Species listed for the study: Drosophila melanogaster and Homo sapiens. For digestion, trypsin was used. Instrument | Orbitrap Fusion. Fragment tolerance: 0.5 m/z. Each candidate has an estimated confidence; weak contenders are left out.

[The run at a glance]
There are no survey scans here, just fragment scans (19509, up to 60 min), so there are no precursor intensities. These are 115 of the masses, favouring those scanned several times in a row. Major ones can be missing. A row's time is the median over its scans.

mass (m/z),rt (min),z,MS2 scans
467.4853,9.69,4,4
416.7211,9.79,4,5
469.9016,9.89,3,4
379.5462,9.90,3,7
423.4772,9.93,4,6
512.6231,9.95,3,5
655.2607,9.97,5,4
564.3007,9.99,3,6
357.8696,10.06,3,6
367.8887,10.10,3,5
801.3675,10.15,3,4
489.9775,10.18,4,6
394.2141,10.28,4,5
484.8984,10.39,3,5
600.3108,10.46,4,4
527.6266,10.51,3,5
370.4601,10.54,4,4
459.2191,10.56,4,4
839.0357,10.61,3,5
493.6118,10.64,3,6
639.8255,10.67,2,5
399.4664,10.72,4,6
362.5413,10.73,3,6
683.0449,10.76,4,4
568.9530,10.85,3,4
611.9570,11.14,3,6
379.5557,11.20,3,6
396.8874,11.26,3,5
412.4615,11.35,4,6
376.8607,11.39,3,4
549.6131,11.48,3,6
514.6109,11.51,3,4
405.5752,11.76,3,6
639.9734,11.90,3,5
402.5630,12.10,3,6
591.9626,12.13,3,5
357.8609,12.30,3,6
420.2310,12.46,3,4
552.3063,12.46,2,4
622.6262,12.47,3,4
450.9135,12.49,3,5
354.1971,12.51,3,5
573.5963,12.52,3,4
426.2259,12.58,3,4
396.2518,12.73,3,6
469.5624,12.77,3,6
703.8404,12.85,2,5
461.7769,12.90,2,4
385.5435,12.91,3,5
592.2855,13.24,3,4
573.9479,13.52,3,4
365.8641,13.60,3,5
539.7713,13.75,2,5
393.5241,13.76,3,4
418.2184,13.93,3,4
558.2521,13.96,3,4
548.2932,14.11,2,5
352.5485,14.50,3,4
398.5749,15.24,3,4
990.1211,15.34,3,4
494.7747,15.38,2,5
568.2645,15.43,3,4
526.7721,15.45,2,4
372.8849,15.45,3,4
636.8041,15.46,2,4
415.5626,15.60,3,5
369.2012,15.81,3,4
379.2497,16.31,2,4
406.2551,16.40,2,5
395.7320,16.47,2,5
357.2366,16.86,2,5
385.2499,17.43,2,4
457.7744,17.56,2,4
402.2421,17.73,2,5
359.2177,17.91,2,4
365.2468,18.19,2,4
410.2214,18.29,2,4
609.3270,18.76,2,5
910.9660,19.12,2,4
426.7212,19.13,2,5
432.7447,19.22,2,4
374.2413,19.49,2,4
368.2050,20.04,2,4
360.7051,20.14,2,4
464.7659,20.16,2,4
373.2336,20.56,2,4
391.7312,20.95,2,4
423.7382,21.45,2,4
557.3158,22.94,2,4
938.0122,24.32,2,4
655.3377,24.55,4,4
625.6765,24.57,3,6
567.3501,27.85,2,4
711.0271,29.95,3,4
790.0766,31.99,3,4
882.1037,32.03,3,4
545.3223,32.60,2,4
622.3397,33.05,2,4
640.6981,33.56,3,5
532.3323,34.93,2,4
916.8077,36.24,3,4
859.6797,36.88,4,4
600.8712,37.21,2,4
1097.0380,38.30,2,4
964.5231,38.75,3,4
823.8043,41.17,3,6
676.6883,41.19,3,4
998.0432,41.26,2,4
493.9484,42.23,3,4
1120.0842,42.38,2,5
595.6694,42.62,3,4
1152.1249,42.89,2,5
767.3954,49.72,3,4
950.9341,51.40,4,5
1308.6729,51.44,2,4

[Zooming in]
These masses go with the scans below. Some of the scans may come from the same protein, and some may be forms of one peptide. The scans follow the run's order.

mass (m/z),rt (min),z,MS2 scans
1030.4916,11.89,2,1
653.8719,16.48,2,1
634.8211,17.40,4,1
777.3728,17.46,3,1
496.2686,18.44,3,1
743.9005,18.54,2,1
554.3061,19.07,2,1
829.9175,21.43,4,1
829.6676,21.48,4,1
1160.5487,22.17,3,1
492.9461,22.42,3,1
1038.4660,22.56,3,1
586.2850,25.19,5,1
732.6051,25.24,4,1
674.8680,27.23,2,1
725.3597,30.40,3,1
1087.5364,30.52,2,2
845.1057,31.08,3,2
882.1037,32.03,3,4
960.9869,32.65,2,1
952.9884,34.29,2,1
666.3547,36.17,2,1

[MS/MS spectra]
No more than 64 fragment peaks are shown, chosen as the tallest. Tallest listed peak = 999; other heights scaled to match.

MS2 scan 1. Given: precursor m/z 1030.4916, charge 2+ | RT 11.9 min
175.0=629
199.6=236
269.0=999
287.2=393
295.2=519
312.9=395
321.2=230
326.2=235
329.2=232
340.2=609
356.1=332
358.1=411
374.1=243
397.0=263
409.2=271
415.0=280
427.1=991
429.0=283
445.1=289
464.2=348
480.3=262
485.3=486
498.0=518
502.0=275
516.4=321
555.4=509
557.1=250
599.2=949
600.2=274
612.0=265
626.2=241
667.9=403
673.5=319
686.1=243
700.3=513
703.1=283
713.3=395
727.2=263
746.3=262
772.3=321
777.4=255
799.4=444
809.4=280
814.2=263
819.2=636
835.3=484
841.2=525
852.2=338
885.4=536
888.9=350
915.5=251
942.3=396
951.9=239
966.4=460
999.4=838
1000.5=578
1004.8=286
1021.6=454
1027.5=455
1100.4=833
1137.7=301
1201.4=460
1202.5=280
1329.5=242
Peak assignments: y1 = 175.0, b4-H2O = 269.0, b4 = 287.2, b5 = 358.1, b6-H2O = 427.1, b6 = 445.1, y5 = 485.3, y7 = 599.2, y7 isotope = 600.2, y8 = 700.3, b10-H2O = 713.3, b12-H2O = 841.2, y11 = 885.4, y12 = 942.3, y25 2+ = 951.9, y13 = 999.4, y13 isotope = 1000.5, prec-H2O 2+ = 1021.6, y14 = 1100.4, y15 = 1201.4, y15 isotope = 1202.5, y17 = 1329.5
Candidate: SAAGASAGGTGATTGGGGATGGGGPVR
Reliability: 99%

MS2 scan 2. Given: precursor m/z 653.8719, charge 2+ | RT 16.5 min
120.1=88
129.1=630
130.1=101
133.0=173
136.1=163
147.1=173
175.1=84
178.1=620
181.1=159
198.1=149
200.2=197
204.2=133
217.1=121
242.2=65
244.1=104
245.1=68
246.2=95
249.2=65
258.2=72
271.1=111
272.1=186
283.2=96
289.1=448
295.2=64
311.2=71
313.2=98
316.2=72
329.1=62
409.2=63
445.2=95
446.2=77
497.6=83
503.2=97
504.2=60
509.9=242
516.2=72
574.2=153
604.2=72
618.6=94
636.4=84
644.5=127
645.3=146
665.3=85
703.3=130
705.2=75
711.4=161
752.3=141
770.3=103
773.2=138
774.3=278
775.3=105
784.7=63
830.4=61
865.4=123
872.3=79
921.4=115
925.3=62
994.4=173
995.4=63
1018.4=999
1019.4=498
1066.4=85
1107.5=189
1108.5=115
Peak assignments: y1-H2O = 129.1, imm Y = 136.1, y1 = 147.1, b2 = 200.2, y2 = 204.2, b3-H2O = 295.2, b3 = 313.2, y11 2+ = 618.6, y6 = 665.3, y7 = 752.3, y8 = 865.4, y9 = 994.4, y9 isotope = 995.4, y10 = 1107.5, y10 isotope = 1108.5
Candidate: AKIELSGQYIGK
Reliability: 99%

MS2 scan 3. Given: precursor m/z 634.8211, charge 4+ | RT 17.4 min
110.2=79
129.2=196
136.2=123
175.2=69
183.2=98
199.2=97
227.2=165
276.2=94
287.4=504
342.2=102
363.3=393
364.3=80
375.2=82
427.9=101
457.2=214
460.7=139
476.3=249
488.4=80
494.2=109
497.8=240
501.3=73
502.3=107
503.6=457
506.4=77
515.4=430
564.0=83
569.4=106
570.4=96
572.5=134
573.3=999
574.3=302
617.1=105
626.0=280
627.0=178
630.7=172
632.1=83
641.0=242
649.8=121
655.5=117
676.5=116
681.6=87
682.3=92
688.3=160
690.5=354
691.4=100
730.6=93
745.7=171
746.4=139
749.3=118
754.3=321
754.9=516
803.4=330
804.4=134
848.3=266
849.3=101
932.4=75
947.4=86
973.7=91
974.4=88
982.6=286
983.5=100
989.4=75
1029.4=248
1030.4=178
Peak assignments: imm H = 110.2, imm Y = 136.2, y1 = 175.2, y2 = 276.2, y5 2+ = 287.4, y3 = 363.3, y3 isotope = 364.3, y4 = 476.3, b4-H2O = 501.3, b4-NH3 = 502.3, b12 3+ or b8 2+ = 503.6, y9-H2O 2+ = 506.4, y9 2+ = 515.4, b9 2+ = 572.5, y5 = 573.3, y5 isotope = 574.3, b10 2+ = 641.0, y6 = 688.3, b11 2+ = 690.5, b12 2+ or b19 3+ = 754.3, y7 = 803.4, y7 isotope = 804.4, y8 = 932.4, b16-H2O 2+ = 973.7, b16 2+ = 982.6, b8-NH3 = 989.4, y9 = 1029.4, y9 isotope = 1030.4
Candidate: KDKFPNYLHHVQPEDDPLSTR
Reliability: 99%

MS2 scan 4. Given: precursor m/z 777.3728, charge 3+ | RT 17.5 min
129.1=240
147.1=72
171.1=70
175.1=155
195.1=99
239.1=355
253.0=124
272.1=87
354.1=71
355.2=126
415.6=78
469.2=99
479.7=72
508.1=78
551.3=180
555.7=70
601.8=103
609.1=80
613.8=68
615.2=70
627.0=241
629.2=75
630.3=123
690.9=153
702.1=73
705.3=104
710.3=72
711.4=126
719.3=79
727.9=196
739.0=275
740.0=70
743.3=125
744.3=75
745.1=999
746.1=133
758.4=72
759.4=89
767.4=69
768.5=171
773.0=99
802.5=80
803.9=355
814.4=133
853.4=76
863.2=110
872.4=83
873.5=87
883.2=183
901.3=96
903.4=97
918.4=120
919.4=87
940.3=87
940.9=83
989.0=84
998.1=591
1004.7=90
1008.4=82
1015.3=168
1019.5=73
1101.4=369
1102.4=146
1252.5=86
Peak assignments: y1-H2O = 129.1, y1 = 147.1, b2 = 253.0, b9 2+ = 415.6, b4-H2O = 469.2, b11 2+ = 479.7, b12 2+ = 508.1, y12 2+ = 551.3, b13-H2O 2+ = 555.7, y13 2+ = 601.8, b14 2+ = 615.2, b7 = 702.1, b16-H2O 2+ = 705.3, y8 = 759.4, b10-H2O = 883.2, b10 = 901.3, y10 = 903.4, b11-H2O = 940.3, b12 = 1015.3, y12 = 1101.4, y12 isotope = 1102.4
Candidate: DHFSSAGAGAGGLTPTSGAQEAGGVK
Reliability: 99%

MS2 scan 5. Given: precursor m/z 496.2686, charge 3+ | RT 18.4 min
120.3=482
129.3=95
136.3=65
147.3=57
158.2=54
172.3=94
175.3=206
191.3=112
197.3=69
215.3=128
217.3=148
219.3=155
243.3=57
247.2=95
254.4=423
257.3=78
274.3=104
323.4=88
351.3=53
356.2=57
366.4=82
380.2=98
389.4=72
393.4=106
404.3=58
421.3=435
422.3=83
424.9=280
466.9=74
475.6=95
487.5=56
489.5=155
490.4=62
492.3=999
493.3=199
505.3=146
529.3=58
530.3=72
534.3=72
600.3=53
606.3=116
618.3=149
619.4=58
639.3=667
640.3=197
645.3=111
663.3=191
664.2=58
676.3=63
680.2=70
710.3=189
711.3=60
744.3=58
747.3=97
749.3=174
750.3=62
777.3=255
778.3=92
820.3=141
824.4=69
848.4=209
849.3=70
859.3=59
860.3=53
Peak assignments: imm F = 120.3, y1 = 175.3, b2 = 254.4, y2 = 274.3, b7-H2O 2+ or a3 = 323.4, b3 = 351.3, b8-H2O 2+ = 380.2, b8 2+ = 389.4, y3 = 421.3, y3 isotope = 422.3, b9 2+ = 424.9, b10-H2O 2+ = 489.5, y4 = 492.3, y4 isotope = 493.3, b5 = 505.3, b6 = 606.3, y5 = 639.3, y5 isotope = 640.3, b7-H2O = 645.3, b7 = 663.3, b7 isotope = 664.2, y6 = 710.3, y6 isotope = 711.3, b8 = 777.3, b8 isotope = 778.3, y7 = 824.4, b9 = 848.4, b9 isotope = 849.3
Candidate: RPPPGTGNAFAFVR
Reliability: 99%

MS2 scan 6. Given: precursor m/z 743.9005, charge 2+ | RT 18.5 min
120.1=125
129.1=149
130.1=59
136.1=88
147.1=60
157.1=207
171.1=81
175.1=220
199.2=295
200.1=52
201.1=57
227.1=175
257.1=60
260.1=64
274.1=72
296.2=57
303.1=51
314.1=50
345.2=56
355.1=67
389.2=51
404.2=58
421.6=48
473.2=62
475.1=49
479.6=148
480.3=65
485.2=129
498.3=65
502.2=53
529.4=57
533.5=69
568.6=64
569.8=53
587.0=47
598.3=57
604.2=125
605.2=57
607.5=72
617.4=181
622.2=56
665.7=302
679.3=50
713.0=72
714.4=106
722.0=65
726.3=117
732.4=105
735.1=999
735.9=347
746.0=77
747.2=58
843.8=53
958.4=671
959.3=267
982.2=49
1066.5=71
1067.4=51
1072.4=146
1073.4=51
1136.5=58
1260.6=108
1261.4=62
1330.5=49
Peak assignments: imm F = 120.1, a1 = 129.1, y1-H2O = 157.1, y1 = 175.1, y2-NH3 = 257.1, y2 = 274.1, y3-NH3 = 404.2, y12 2+ = 617.4, y13 2+ = 665.7, prec-H2O 2+ = 735.1, b11 = 1066.5, b11 isotope = 1067.4, y11 = 1136.5
Candidate: RPPPGTGNAFAFVR
Reliability: 99%

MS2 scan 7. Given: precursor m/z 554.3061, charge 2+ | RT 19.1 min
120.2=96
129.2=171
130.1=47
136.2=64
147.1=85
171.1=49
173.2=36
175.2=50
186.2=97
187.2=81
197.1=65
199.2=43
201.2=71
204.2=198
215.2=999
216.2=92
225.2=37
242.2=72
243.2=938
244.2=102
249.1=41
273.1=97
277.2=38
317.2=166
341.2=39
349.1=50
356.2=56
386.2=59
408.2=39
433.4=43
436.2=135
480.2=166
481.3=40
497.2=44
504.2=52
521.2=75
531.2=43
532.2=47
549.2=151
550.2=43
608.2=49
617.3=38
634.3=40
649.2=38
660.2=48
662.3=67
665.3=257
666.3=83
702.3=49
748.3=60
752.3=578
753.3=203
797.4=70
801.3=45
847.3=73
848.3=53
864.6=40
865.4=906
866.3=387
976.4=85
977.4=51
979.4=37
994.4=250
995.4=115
Relative to scan 2, this peptide measures about 199.13 Da lighter. Shared peaks include that scan's y1, y2, y6, y7, y8 and y9.
Peak assignments: y1-H2O = 129.2, imm Y = 136.2, y1 = 147.1, y2-H2O = 186.2, y2 = 204.2, a2 = 215.2, b2-H2O = 225.2, b2 = 243.2, y3 = 317.2, b3 = 356.2, y8 2+ = 433.4, y4 = 480.2, y4 isotope = 481.3, y5 = 608.2, y6 = 665.3, y6 isotope = 666.3, y7 = 752.3, y7 isotope = 753.3, y8-H2O = 847.3, y8 = 865.4, y8 isotope = 866.3, y9-H2O = 976.4, y9 = 994.4, y9 isotope = 995.4
Candidate: IELSGQYIGK
Reliability: 99%

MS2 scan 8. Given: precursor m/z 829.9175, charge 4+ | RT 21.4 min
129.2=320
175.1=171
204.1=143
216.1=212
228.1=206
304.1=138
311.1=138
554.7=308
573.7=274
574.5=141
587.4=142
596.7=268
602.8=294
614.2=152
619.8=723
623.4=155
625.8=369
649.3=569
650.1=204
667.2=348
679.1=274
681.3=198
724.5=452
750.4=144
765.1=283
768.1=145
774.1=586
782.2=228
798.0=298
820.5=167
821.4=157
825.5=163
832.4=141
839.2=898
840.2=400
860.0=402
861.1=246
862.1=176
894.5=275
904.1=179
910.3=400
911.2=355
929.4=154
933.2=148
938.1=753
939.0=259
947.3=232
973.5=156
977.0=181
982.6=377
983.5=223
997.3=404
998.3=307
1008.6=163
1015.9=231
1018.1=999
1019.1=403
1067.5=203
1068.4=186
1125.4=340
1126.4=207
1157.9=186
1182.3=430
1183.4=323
Peak assignments: y1 = 175.1, y2 = 304.1, b17 3+ = 573.7, b18 3+ = 602.8, b12 2+ = 623.4, y5 = 667.2, b21 3+ = 679.1, b13 2+ = 681.3, b14 2+ = 724.5, b15 2+ or b25 3+ = 774.1, y6 = 782.2, y7 = 839.2, y7 isotope = 840.2, b17 2+ = 860.0, b18-H2O 2+ = 894.5, y8 = 910.3, b19-H2O 2+ = 938.1, b19 2+ = 947.3, b20-H2O 2+ = 973.5, b20 2+ = 982.6, y9 = 997.3, y9 isotope = 998.3, b21 2+ = 1018.1, b22 2+ = 1067.5, y10 = 1068.4, y11 = 1125.4, y11 isotope = 1126.4, y25 2+ = 1157.9, y12 = 1182.3, y12 isotope = 1183.4
Candidate: ITVKPLRPPTAADSVDGSSAAVGGASAGDSFEER selected as M+1
Reliability: 99%

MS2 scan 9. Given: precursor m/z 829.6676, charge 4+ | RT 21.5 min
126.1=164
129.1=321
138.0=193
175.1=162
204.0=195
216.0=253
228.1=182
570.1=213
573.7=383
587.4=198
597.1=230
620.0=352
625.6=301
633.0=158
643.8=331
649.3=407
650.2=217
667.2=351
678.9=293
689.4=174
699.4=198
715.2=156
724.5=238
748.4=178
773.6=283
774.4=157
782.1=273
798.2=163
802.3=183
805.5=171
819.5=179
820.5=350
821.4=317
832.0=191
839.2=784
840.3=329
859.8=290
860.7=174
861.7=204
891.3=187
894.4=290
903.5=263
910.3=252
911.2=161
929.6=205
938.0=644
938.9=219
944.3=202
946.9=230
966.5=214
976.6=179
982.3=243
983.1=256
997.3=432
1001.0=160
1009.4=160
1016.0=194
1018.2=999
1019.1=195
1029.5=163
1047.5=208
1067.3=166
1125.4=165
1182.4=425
Peak assignments: y1 = 175.1, b17 3+ = 573.7, y5 = 667.2, b14 2+ = 724.5, y6 = 782.1, y7 = 839.2, y7 isotope = 840.3, b17 2+ = 859.8, b18-H2O 2+ = 894.4, b18 2+ = 903.5, y8 = 910.3, y8 isotope = 911.2, b19-H2O 2+ = 938.0, b19 2+ = 946.9, b20 2+ = 982.3, y9 = 997.3, b21 2+ = 1018.2, y11 = 1125.4, y12 = 1182.4
Candidate: ITVKPLRPPTAADSVDGSSAAVGGASAGDSFEER
Reliability: 90%

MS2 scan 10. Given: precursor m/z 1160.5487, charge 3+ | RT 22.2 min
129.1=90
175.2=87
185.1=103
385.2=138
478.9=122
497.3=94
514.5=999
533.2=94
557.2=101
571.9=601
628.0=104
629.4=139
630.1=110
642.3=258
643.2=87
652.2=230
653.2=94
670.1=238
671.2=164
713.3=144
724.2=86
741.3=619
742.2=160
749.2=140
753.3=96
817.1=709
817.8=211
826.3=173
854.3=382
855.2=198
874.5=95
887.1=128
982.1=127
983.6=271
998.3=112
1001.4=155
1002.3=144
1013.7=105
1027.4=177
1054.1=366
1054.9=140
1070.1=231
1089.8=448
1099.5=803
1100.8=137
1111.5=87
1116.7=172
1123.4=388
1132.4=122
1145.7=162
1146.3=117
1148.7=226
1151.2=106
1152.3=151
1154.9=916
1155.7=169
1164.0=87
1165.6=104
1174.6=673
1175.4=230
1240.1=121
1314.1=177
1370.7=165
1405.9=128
Peak assignments: b2 = 185.1, y3 = 385.2, y8 2+ = 478.9, y9 2+ = 514.5, b6 = 533.2, y10 2+ = 571.9, y11 2+ = 629.4, y5 = 642.3, y5 isotope = 643.2, b7-H2O or b13 2+ = 652.2, b7 = 670.1, b8 = 741.3, b8 isotope = 742.2, y6-NH3 = 753.3, y14 2+ = 817.1, a9 = 826.3, b9 = 854.3, b9 isotope = 855.2, y15 2+ = 874.5, y17 2+ = 982.1, b10 = 1001.4, y9 = 1027.4, y19 2+ = 1054.1, y30 3+ = 1070.1, y20 2+ = 1089.8, y31 3+ = 1099.5, b11 = 1132.4, y21 2+ = 1146.3, y22 2+ = 1174.6, y23 2+ = 1240.1, y26 2+ = 1405.9
Candidate: IASSSSHAIFMGLAGSTNDTNC(cam)DDASVQTRPLR
Reliability: 99%

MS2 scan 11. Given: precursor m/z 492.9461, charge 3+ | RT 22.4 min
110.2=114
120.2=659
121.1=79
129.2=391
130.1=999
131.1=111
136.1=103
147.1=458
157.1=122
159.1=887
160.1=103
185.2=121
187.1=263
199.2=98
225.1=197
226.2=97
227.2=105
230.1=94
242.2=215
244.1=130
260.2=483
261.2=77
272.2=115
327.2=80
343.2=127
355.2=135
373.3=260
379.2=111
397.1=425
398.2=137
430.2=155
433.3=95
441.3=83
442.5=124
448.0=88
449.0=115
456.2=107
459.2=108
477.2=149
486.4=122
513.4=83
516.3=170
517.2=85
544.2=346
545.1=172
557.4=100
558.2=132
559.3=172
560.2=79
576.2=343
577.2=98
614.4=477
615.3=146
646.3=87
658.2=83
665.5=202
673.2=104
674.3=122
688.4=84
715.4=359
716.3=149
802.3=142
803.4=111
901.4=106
Peak assignments: y1-H2O = 129.2, y1-NH3 = 130.1, y1 = 147.1, imm W = 159.1, y3 2+ = 187.1, y2-H2O = 242.2, y2 = 260.2, y3-H2O = 355.2, y3 = 373.3, b4-H2O = 459.2, b4 = 477.2, y4 = 486.4, y5 = 557.4, b5-H2O = 558.2, b5-NH3 = 559.3, b5-NH3 isotope = 560.2, b5 = 576.2, b5 isotope = 577.2, y6 = 614.4, y6 isotope = 615.3, y7 = 715.4, y7 isotope = 716.3
Candidate: KC(cam)STVWTGALILK
Reliability: 99%

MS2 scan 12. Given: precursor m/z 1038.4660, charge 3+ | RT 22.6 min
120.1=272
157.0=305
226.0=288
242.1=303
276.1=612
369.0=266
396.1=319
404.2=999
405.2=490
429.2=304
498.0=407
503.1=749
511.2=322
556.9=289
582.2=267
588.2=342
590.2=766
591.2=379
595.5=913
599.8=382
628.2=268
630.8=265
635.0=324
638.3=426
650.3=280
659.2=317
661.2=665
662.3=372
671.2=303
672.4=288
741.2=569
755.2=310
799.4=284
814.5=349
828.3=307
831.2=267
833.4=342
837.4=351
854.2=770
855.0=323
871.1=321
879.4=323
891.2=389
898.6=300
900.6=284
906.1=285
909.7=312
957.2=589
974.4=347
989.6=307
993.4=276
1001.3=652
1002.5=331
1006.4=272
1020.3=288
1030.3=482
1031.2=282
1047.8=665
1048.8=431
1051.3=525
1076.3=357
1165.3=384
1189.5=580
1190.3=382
Compared with scan 10, the neutral mass is about 366.25 Da lighter. Shared peaks include that scan's b8, b9 and b10. Shifted by that mass, divided by the ion's charge: scan 10's y5 to 276.1 (y2 here), y9 to 661.2 (y6 here), y19 2+ to 871.1 (y16 2+ here).
Peak assignments: imm F = 120.1, a2 or y1-H2O = 157.0, y2 = 276.1, y3 = 404.2, y4 = 503.1, y5 = 590.2, y5 isotope = 591.2, y6 = 661.2, y6 isotope = 662.3, b8 = 741.2, b9 = 854.2, b9 isotope = 855.0, y16 2+ = 871.1, y8 = 891.2, y17 2+ = 906.1, b10 = 1001.3, y9 = 1051.3, y10 = 1165.3, b12 = 1189.5, b12 isotope = 1190.3
Candidate: IASSSSHAIFMGLAGSTNDTNC(cam)DDASVQTR
Reliability: 90%

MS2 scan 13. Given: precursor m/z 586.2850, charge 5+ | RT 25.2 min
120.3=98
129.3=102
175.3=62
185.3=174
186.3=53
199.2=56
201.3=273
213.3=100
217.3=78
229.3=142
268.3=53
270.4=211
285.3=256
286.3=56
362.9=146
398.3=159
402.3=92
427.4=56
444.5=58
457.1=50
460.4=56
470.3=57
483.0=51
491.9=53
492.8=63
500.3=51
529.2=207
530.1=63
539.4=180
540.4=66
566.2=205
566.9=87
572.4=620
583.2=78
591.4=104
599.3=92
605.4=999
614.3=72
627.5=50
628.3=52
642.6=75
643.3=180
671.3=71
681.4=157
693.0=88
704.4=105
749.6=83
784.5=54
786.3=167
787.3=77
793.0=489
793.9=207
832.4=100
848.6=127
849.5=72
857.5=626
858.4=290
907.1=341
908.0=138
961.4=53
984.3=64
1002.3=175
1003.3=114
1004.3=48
Peak assignments: imm F = 120.3, y1 = 175.3, y4 2+ or y2-H2O = 270.4, b2 = 285.3, y6 2+ = 362.9, b3 = 398.3, y3 = 402.3, y7 2+ = 427.4, b8 2+ = 444.5, y8 2+ = 491.9, y13 3+ = 529.2, y4 = 539.4, y4 isotope = 540.4, y14 3+ = 572.4, y15 3+ = 605.4, b5 = 614.3, y10 2+ = 627.5, b6 = 671.3, y17 3+ = 681.4, y11 2+ = 693.0, y12 2+ = 749.6, b7 = 786.3, b7 isotope = 787.3, y13 2+ = 793.0, y14-H2O 2+ = 848.6, y14 2+ = 857.5, y15 2+ = 907.1, b9 = 1002.3, b9 isotope = 1003.3
Candidate: FHLTDGDTDIVESLMRDEEGKHNLR
Reliability: 99%

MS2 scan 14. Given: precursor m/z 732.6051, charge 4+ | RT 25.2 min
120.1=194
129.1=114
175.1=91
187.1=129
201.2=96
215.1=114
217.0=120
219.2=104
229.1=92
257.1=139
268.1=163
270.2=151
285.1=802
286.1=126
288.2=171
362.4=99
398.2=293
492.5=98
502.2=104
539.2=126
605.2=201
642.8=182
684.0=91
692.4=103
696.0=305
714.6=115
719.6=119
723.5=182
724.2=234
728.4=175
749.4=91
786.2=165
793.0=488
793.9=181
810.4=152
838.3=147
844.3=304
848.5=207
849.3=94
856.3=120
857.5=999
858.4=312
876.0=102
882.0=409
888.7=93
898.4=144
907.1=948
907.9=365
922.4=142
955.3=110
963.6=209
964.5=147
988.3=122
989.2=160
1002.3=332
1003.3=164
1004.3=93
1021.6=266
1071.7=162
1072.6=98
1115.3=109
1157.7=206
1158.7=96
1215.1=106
Same neutral mass as scan 13, at another charge and at about the same time. Shared peaks include that scan's b7, b9, y1, y4, y12 2+, y13 2+, y14 2+ and y15 2+.
Peak assignments: imm F = 120.1, y1 = 175.1, a2 = 257.1, y4 2+ or y2-H2O = 270.2, b2 = 285.1, y2 = 288.2, b3 = 398.2, y4 = 539.2, y6 = 724.2, y12 2+ = 749.4, b7 = 786.2, y13 2+ = 793.0, y22 3+ = 844.3, y14-H2O 2+ = 848.5, y14 2+ = 857.5, y23 3+ = 882.0, y15 2+ = 907.1, y16 2+ = 963.6, b9 = 1002.3, b9 isotope = 1003.3, y18 2+ = 1071.7, b10 = 1115.3, y20 2+ = 1157.7, y21 2+ = 1215.1
Candidate: FHLTDGDTDIVESLMRDEEGKHNLR
Reliability: 99%

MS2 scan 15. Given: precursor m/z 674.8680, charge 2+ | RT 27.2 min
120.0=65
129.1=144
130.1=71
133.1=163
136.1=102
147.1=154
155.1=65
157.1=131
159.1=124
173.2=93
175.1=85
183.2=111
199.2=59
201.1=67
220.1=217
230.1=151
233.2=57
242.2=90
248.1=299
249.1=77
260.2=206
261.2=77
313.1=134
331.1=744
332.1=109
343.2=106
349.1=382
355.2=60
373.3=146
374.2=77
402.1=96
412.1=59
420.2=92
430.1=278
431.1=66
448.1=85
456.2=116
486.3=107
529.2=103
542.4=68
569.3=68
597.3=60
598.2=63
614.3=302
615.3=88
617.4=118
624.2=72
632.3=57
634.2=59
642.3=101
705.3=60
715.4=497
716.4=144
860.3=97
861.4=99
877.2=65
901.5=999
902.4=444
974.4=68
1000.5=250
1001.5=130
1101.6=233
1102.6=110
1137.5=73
Relative to scan 11, the neutral mass is about 128.10 Da lighter. The peaks in common include scan 11's y1, y2, y3, y4, y6 and y7. Shifted by that mass: scan 11's b4 to 349.1 (b3 here), b5 to 448.1 (b4 here).
Peak assignments: y1-H2O = 129.1, a1 = 133.1, y1 = 147.1, imm W = 159.1, a2 = 220.1, b2-H2O = 230.1, y2-H2O = 242.2, b2 = 248.1, y2 = 260.2, b3-H2O = 331.1, b3 = 349.1, y3-H2O = 355.2, y3 = 373.3, a4 = 420.2, b4-H2O = 430.1, b4 = 448.1, y4 = 486.3, y10-H2O 2+ = 542.4, y6-NH3 = 597.3, y6 = 614.3, y6 isotope = 615.3, b5 = 634.2, y7 = 715.4, y7 isotope = 716.4, y8 = 901.5, y8 isotope = 902.4, y9 = 1000.5, y9 isotope = 1001.5, y10 = 1101.6, y10 isotope = 1102.6
Candidate: C(cam)STVWTGALILK
Reliability: 99%

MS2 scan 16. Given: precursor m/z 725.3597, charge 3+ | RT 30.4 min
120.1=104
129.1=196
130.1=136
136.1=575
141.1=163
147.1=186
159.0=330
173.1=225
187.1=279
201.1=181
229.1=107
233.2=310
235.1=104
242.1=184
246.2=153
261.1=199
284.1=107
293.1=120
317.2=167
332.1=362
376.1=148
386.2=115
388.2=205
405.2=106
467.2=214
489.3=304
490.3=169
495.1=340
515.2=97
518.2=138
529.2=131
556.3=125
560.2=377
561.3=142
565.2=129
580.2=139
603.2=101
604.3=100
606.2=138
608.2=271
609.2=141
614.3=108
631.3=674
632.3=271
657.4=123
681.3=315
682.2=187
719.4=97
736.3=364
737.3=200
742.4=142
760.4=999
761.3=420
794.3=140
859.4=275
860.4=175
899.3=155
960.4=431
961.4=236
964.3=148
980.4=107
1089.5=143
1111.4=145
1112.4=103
Peak assignments: imm Y = 136.1, y1 = 147.1, a2 = 159.0, b2 = 187.1, y2-NH3 = 229.1, y2 = 246.2, b3 = 284.1, y3 = 317.2, y4 = 388.2, y5 = 489.3, b5 = 518.2, y6 = 560.2, y6 isotope = 561.3, b10 2+ = 608.2, y7-NH3 = 614.3, y7 = 631.3, y7 isotope = 632.3, b6 = 681.3, prec-H2O 3+ = 719.4, y8-H2O = 742.4, y8 = 760.4, y8 isotope = 761.3, b7 = 794.3, y9 = 859.4, y9 isotope = 860.4, y10 = 960.4, y10 isotope = 961.4, y11 = 1089.5
Candidate: GEPYAYIQYETVEAATAAVK
Reliability: 99%

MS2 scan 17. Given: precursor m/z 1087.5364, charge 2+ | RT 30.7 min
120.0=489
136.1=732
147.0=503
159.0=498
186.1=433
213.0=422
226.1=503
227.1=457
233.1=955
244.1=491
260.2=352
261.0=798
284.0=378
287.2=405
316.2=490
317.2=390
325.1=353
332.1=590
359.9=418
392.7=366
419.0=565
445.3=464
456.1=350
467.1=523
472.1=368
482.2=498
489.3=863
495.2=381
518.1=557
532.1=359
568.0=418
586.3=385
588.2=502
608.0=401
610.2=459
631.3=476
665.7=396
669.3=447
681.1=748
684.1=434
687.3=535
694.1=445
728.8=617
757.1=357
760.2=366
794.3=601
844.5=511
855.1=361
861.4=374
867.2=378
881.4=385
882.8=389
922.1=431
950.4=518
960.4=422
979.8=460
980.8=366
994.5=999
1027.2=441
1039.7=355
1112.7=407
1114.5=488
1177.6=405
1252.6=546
Same neutral mass as scan 16, at another charge and at about the same time. Shared peaks include that scan's b5, b6, b7, y1, y3, y5, y7 and y10.
Peak assignments: imm Y = 136.1, y1 = 147.0, a2 = 159.0, b3 = 284.0, y3 = 317.2, y5 = 489.3, b5 = 518.1, y7 = 631.3, b6 = 681.1, b7 = 794.3, y10 = 960.4, y18 2+ = 994.5, y12 = 1252.6
Candidate: GEPYAYIQYETVEAATAAVK
Reliability: 99%

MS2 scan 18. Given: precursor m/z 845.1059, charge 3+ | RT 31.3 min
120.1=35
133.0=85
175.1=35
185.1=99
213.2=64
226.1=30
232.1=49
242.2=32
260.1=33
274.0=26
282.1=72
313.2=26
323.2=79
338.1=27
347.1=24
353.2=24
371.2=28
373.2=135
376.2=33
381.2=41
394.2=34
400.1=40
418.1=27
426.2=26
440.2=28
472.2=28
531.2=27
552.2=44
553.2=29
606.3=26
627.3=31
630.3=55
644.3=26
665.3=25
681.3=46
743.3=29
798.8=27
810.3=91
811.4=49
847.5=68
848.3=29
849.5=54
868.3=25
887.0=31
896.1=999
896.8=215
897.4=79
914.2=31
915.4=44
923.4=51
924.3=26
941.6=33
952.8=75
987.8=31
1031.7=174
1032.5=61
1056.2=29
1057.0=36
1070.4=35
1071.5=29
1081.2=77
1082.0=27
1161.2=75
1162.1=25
Peak assignments: imm F = 120.1, y1 = 175.1, a2 = 185.1, b2 = 213.2, y3 2+ = 226.1, y2 = 338.1, b3 = 373.2, b4 = 472.2, y4 = 552.2, b6 = 630.3, y5 = 681.3, b7 = 743.3, y13 2+ = 798.8, y6 = 810.3, y6 isotope = 811.4, y14 2+ = 847.5, y15 2+ = 896.1, y7 = 923.4, y7 isotope = 924.3, y18 2+ = 1031.7, y8 = 1070.4, y8 isotope = 1071.5, y20 2+ = 1161.2
Candidate: VLC(cam)VSALPPKAPDDFIEETLYR
Reliability: 99%

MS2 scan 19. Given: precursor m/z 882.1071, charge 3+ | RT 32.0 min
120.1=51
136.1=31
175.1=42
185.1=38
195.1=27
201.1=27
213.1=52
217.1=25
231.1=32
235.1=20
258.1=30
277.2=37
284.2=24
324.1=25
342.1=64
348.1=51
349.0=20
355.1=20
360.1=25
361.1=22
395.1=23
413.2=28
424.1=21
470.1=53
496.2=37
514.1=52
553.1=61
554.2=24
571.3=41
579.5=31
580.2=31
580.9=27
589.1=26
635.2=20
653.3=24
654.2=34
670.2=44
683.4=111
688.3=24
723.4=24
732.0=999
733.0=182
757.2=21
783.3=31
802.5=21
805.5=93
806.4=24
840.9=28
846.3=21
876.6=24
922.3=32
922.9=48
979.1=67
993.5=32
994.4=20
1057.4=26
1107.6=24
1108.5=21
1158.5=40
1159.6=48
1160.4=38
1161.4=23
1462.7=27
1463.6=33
Peak assignments: imm F = 120.1, imm Y = 136.1, y1 = 175.1, b2-H2O = 213.1, b2 = 231.1, b3-H2O = 342.1, b3 = 360.1, b4-H2O = 413.2, b5-H2O = 514.1, b6-H2O = 571.3, b6 = 589.1, y11 2+ = 683.4, b7 = 688.3, y12 2+ = 732.0, y13 2+ = 805.5, y14 2+ = 840.9, y16 2+ = 979.1, y8 = 993.5, y8 isotope = 994.4, y19 2+ = 1107.6, y12 = 1462.7
Candidate: ETEATGVLYAFPPC(cam)DFSTELLKR
Reliability: 99%

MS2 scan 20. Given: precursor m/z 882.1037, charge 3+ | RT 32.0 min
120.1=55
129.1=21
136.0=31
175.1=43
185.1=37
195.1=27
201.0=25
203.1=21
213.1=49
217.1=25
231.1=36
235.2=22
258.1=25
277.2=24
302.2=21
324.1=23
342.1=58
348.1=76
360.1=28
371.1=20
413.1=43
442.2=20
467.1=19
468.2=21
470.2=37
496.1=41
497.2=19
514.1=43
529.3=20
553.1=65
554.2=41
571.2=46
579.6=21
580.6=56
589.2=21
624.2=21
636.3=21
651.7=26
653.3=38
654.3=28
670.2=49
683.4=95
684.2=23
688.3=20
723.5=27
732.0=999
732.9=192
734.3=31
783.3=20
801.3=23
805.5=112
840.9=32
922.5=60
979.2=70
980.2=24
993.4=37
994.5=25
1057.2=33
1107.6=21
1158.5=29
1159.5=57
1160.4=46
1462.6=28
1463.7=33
The same precursor as scan 19 and at about the same time. Recurring here: that scan's b7, y1, y11 2+, y12, y12 2+, y14 2+, y16 2+ and y19 2+.
Peak assignments: imm F = 120.1, imm Y = 136.0, y1 = 175.1, a2 = 203.1, b2-H2O = 213.1, b2 = 231.1, b3-H2O = 342.1, b3 = 360.1, b4-H2O = 413.1, b5-H2O = 514.1, y4 = 529.3, b6-H2O = 571.2, b6 = 589.2, y11 2+ = 683.4, b7 = 688.3, y12 2+ = 732.0, b8 = 801.3, y13 2+ or y21 3+ = 805.5, y14 2+ = 840.9, y15 2+ = 922.5, y16 2+ = 979.2, y18 2+ = 1057.2, y19 2+ = 1107.6, y12 = 1462.6
Candidate: ETEATGVLYAFPPC(cam)DFSTELLKR
Reliability: 99%

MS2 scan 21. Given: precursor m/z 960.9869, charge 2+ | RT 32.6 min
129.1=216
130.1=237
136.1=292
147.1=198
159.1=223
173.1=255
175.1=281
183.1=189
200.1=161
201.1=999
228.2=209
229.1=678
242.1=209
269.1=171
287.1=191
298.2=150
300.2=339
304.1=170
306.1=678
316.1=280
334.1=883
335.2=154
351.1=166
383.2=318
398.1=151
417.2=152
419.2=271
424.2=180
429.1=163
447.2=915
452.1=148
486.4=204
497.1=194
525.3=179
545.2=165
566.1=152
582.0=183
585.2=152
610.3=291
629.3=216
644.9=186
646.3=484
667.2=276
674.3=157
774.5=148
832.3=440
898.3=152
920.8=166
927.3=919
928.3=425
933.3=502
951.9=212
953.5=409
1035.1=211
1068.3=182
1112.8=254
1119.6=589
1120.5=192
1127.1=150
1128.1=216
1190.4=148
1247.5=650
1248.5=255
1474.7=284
Peak assignments: imm W = 159.1, y1 = 175.1, y2-NH3 = 287.1, y2 = 304.1, a2 = 306.1, b2-H2O = 316.1, b2 = 334.1, y3 = 417.2, a3 = 419.2, b3-H2O = 429.1, b3 = 447.2, y4 = 545.2, y5-NH3 = 629.3, y5 = 646.3, b6 = 674.3, y7 = 832.3, y8 = 933.3, prec-H2O 2+ = 951.9, y9 = 1119.6, y9 isotope = 1120.5, y10 = 1190.4, y11 = 1247.5, y11 isotope = 1248.5, y14 = 1474.7
Candidate: M(ox)WIGGLGAWTSVTQLER
Reliability: 99%

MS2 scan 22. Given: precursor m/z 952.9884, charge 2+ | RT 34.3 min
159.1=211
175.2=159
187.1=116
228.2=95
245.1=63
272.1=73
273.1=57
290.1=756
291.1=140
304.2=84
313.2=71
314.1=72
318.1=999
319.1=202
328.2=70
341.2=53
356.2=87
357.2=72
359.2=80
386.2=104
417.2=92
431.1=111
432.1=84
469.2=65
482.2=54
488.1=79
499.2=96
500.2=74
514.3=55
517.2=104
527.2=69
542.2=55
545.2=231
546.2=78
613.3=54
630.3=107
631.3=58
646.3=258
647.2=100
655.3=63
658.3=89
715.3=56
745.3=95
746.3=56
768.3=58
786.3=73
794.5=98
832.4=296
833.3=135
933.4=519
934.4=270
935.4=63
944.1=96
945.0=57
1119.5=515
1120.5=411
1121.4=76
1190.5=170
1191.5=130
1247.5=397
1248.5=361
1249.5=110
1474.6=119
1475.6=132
Against scan 21, this peptide measures about 16.00 Da lighter. Shared peaks include scan 21's y3, y5, y7, y8, y9, y10, y11 and y14. Shifted by that mass: scan 21's b2 to 318.1, b3 to 431.1, b6 to 658.3.
Peak assignments: imm W = 159.1, y1 = 175.2, a2 = 290.1, y2 = 304.2, b2 = 318.1, y3 = 417.2, b3 = 431.1, b4 = 488.1, a5 = 517.2, b5 or y4 = 545.2, a6 = 630.3, y5 = 646.3, y5 isotope = 647.2, b6 = 658.3, b7 = 715.3, y6 = 745.3, y6 isotope = 746.3, b8-H2O = 768.3, b8 = 786.3, y15 2+ = 794.5, y7 = 832.4, y7 isotope = 833.3, y8 = 933.4, y8 isotope = 934.4, prec-H2O 2+ = 944.1, y9 = 1119.5, y9 isotope = 1120.5, y10 = 1190.5, y10 isotope = 1191.5, y11 = 1247.5, y11 isotope = 1248.5, y14 = 1474.6, y14 isotope = 1475.6
Candidate: MWIGGLGAWTSVTQLER
Reliability: 99%

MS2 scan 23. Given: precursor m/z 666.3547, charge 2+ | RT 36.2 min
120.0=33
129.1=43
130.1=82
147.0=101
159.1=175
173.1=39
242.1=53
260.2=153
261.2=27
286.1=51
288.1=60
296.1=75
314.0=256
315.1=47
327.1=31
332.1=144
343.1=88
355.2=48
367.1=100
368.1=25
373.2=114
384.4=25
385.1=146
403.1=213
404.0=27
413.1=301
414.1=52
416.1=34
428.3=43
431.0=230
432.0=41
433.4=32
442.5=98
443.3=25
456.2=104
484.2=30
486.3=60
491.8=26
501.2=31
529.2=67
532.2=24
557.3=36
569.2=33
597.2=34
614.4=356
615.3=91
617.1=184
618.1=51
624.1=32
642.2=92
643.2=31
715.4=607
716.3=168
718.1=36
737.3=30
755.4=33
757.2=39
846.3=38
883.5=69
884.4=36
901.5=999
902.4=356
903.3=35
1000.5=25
Against scan 15, this peptide measures about 17.03 Da lighter. Recurring here: that scan's y1, y2, y3, y4, y6, y7, y8 and y9. Moved by the same mass: that scan's b3 to 332.1, b4 to 431.0, b5 to 617.1.
Peak assignments: y1-H2O = 129.1, y1-NH3 = 130.1, y1 = 147.0, imm W = 159.1, y2-H2O = 242.1, y2 = 260.2, b3-H2O = 314.0, b3 = 332.1, y3-H2O = 355.2, y3 = 373.2, a4 = 403.1, b4-H2O = 413.1, b4 = 431.0, b4 isotope = 432.0, y4 = 486.3, y5 = 557.3, y6-NH3 = 597.2, y6 = 614.4, y6 isotope = 615.3, b5 = 617.1, b5 isotope = 618.1, y7 = 715.4, y7 isotope = 716.3, b6 = 718.1, b7-H2O = 757.2, b8 = 846.3, y8-H2O = 883.5, y8 = 901.5, y8 isotope = 902.4, y9 = 1000.5
Candidate: C(pyrocam)STVWTGALILK
Reliability: 65%

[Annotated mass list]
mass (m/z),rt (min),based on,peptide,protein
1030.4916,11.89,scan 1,SAAGASAGGTGATTGGGGATGGGGPVR,wapl
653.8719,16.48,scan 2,AKIELSGQYIGK,nito
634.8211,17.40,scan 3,KDKFPNYLHHVQPEDDPLSTR,nito
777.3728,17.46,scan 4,DHFSSAGAGAGGLTPTSGAQEAGGVK,wapl
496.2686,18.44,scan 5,RPPPGTGNAFAFVR,nito
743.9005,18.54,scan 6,RPPPGTGNAFAFVR,nito
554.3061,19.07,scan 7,IELSGQYIGK,nito
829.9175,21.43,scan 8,ITVKPLRPPTAADSVDGSSAAVGGASAGDSFEER selected as M+1,wapl
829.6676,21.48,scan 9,ITVKPLRPPTAADSVDGSSAAVGGASAGDSFEER,wapl
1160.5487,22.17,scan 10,IASSSSHAIFMGLAGSTNDTNC(cam)DDASVQTRPLR,nito
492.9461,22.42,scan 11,KC(cam)STVWTGALILK,nito
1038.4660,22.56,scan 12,IASSSSHAIFMGLAGSTNDTNC(cam)DDASVQTR,nito
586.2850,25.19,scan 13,FHLTDGDTDIVESLMRDEEGKHNLR,nito
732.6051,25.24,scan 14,FHLTDGDTDIVESLMRDEEGKHNLR,nito
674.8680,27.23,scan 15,C(cam)STVWTGALILK,nito
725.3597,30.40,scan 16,GEPYAYIQYETVEAATAAVK,nito
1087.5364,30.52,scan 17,GEPYAYIQYETVEAATAAVK,nito
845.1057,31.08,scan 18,VLC(cam)VSALPPKAPDDFIEETLYR,nito
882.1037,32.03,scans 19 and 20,ETEATGVLYAFPPC(cam)DFSTELLKR,nito
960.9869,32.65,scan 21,M(ox)WIGGLGAWTSVTQLER,nito
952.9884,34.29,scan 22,MWIGGLGAWTSVTQLER,nito
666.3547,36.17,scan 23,C(pyrocam)STVWTGALILK (uncertain),"nito, if the peptide is right"

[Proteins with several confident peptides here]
- Scans 1, 4, 8 and 9: 3 peptides of Protein wings apart-like (wapl, Q9W517, Drosophila melanogaster). These scans cover residues 128-153, 398-431 and 1112-1138 of its 1741 residues.
- Scans 2, 3, 5, 6, 7, 10, 11, 12, 13, 14, 15, 16, 17, 18, 19, 20, 21 and 22: 13 peptides of RNA-binding protein spenito (nito, Q7KMJ6, Drosophila melanogaster). These scans cover residues 100-121, 294-314, 347-360, 370-381, 397-413, 429-448, 630-642, 650-674, 693-725 and 746-768 of its 793 residues. Scan 23 may belong here too.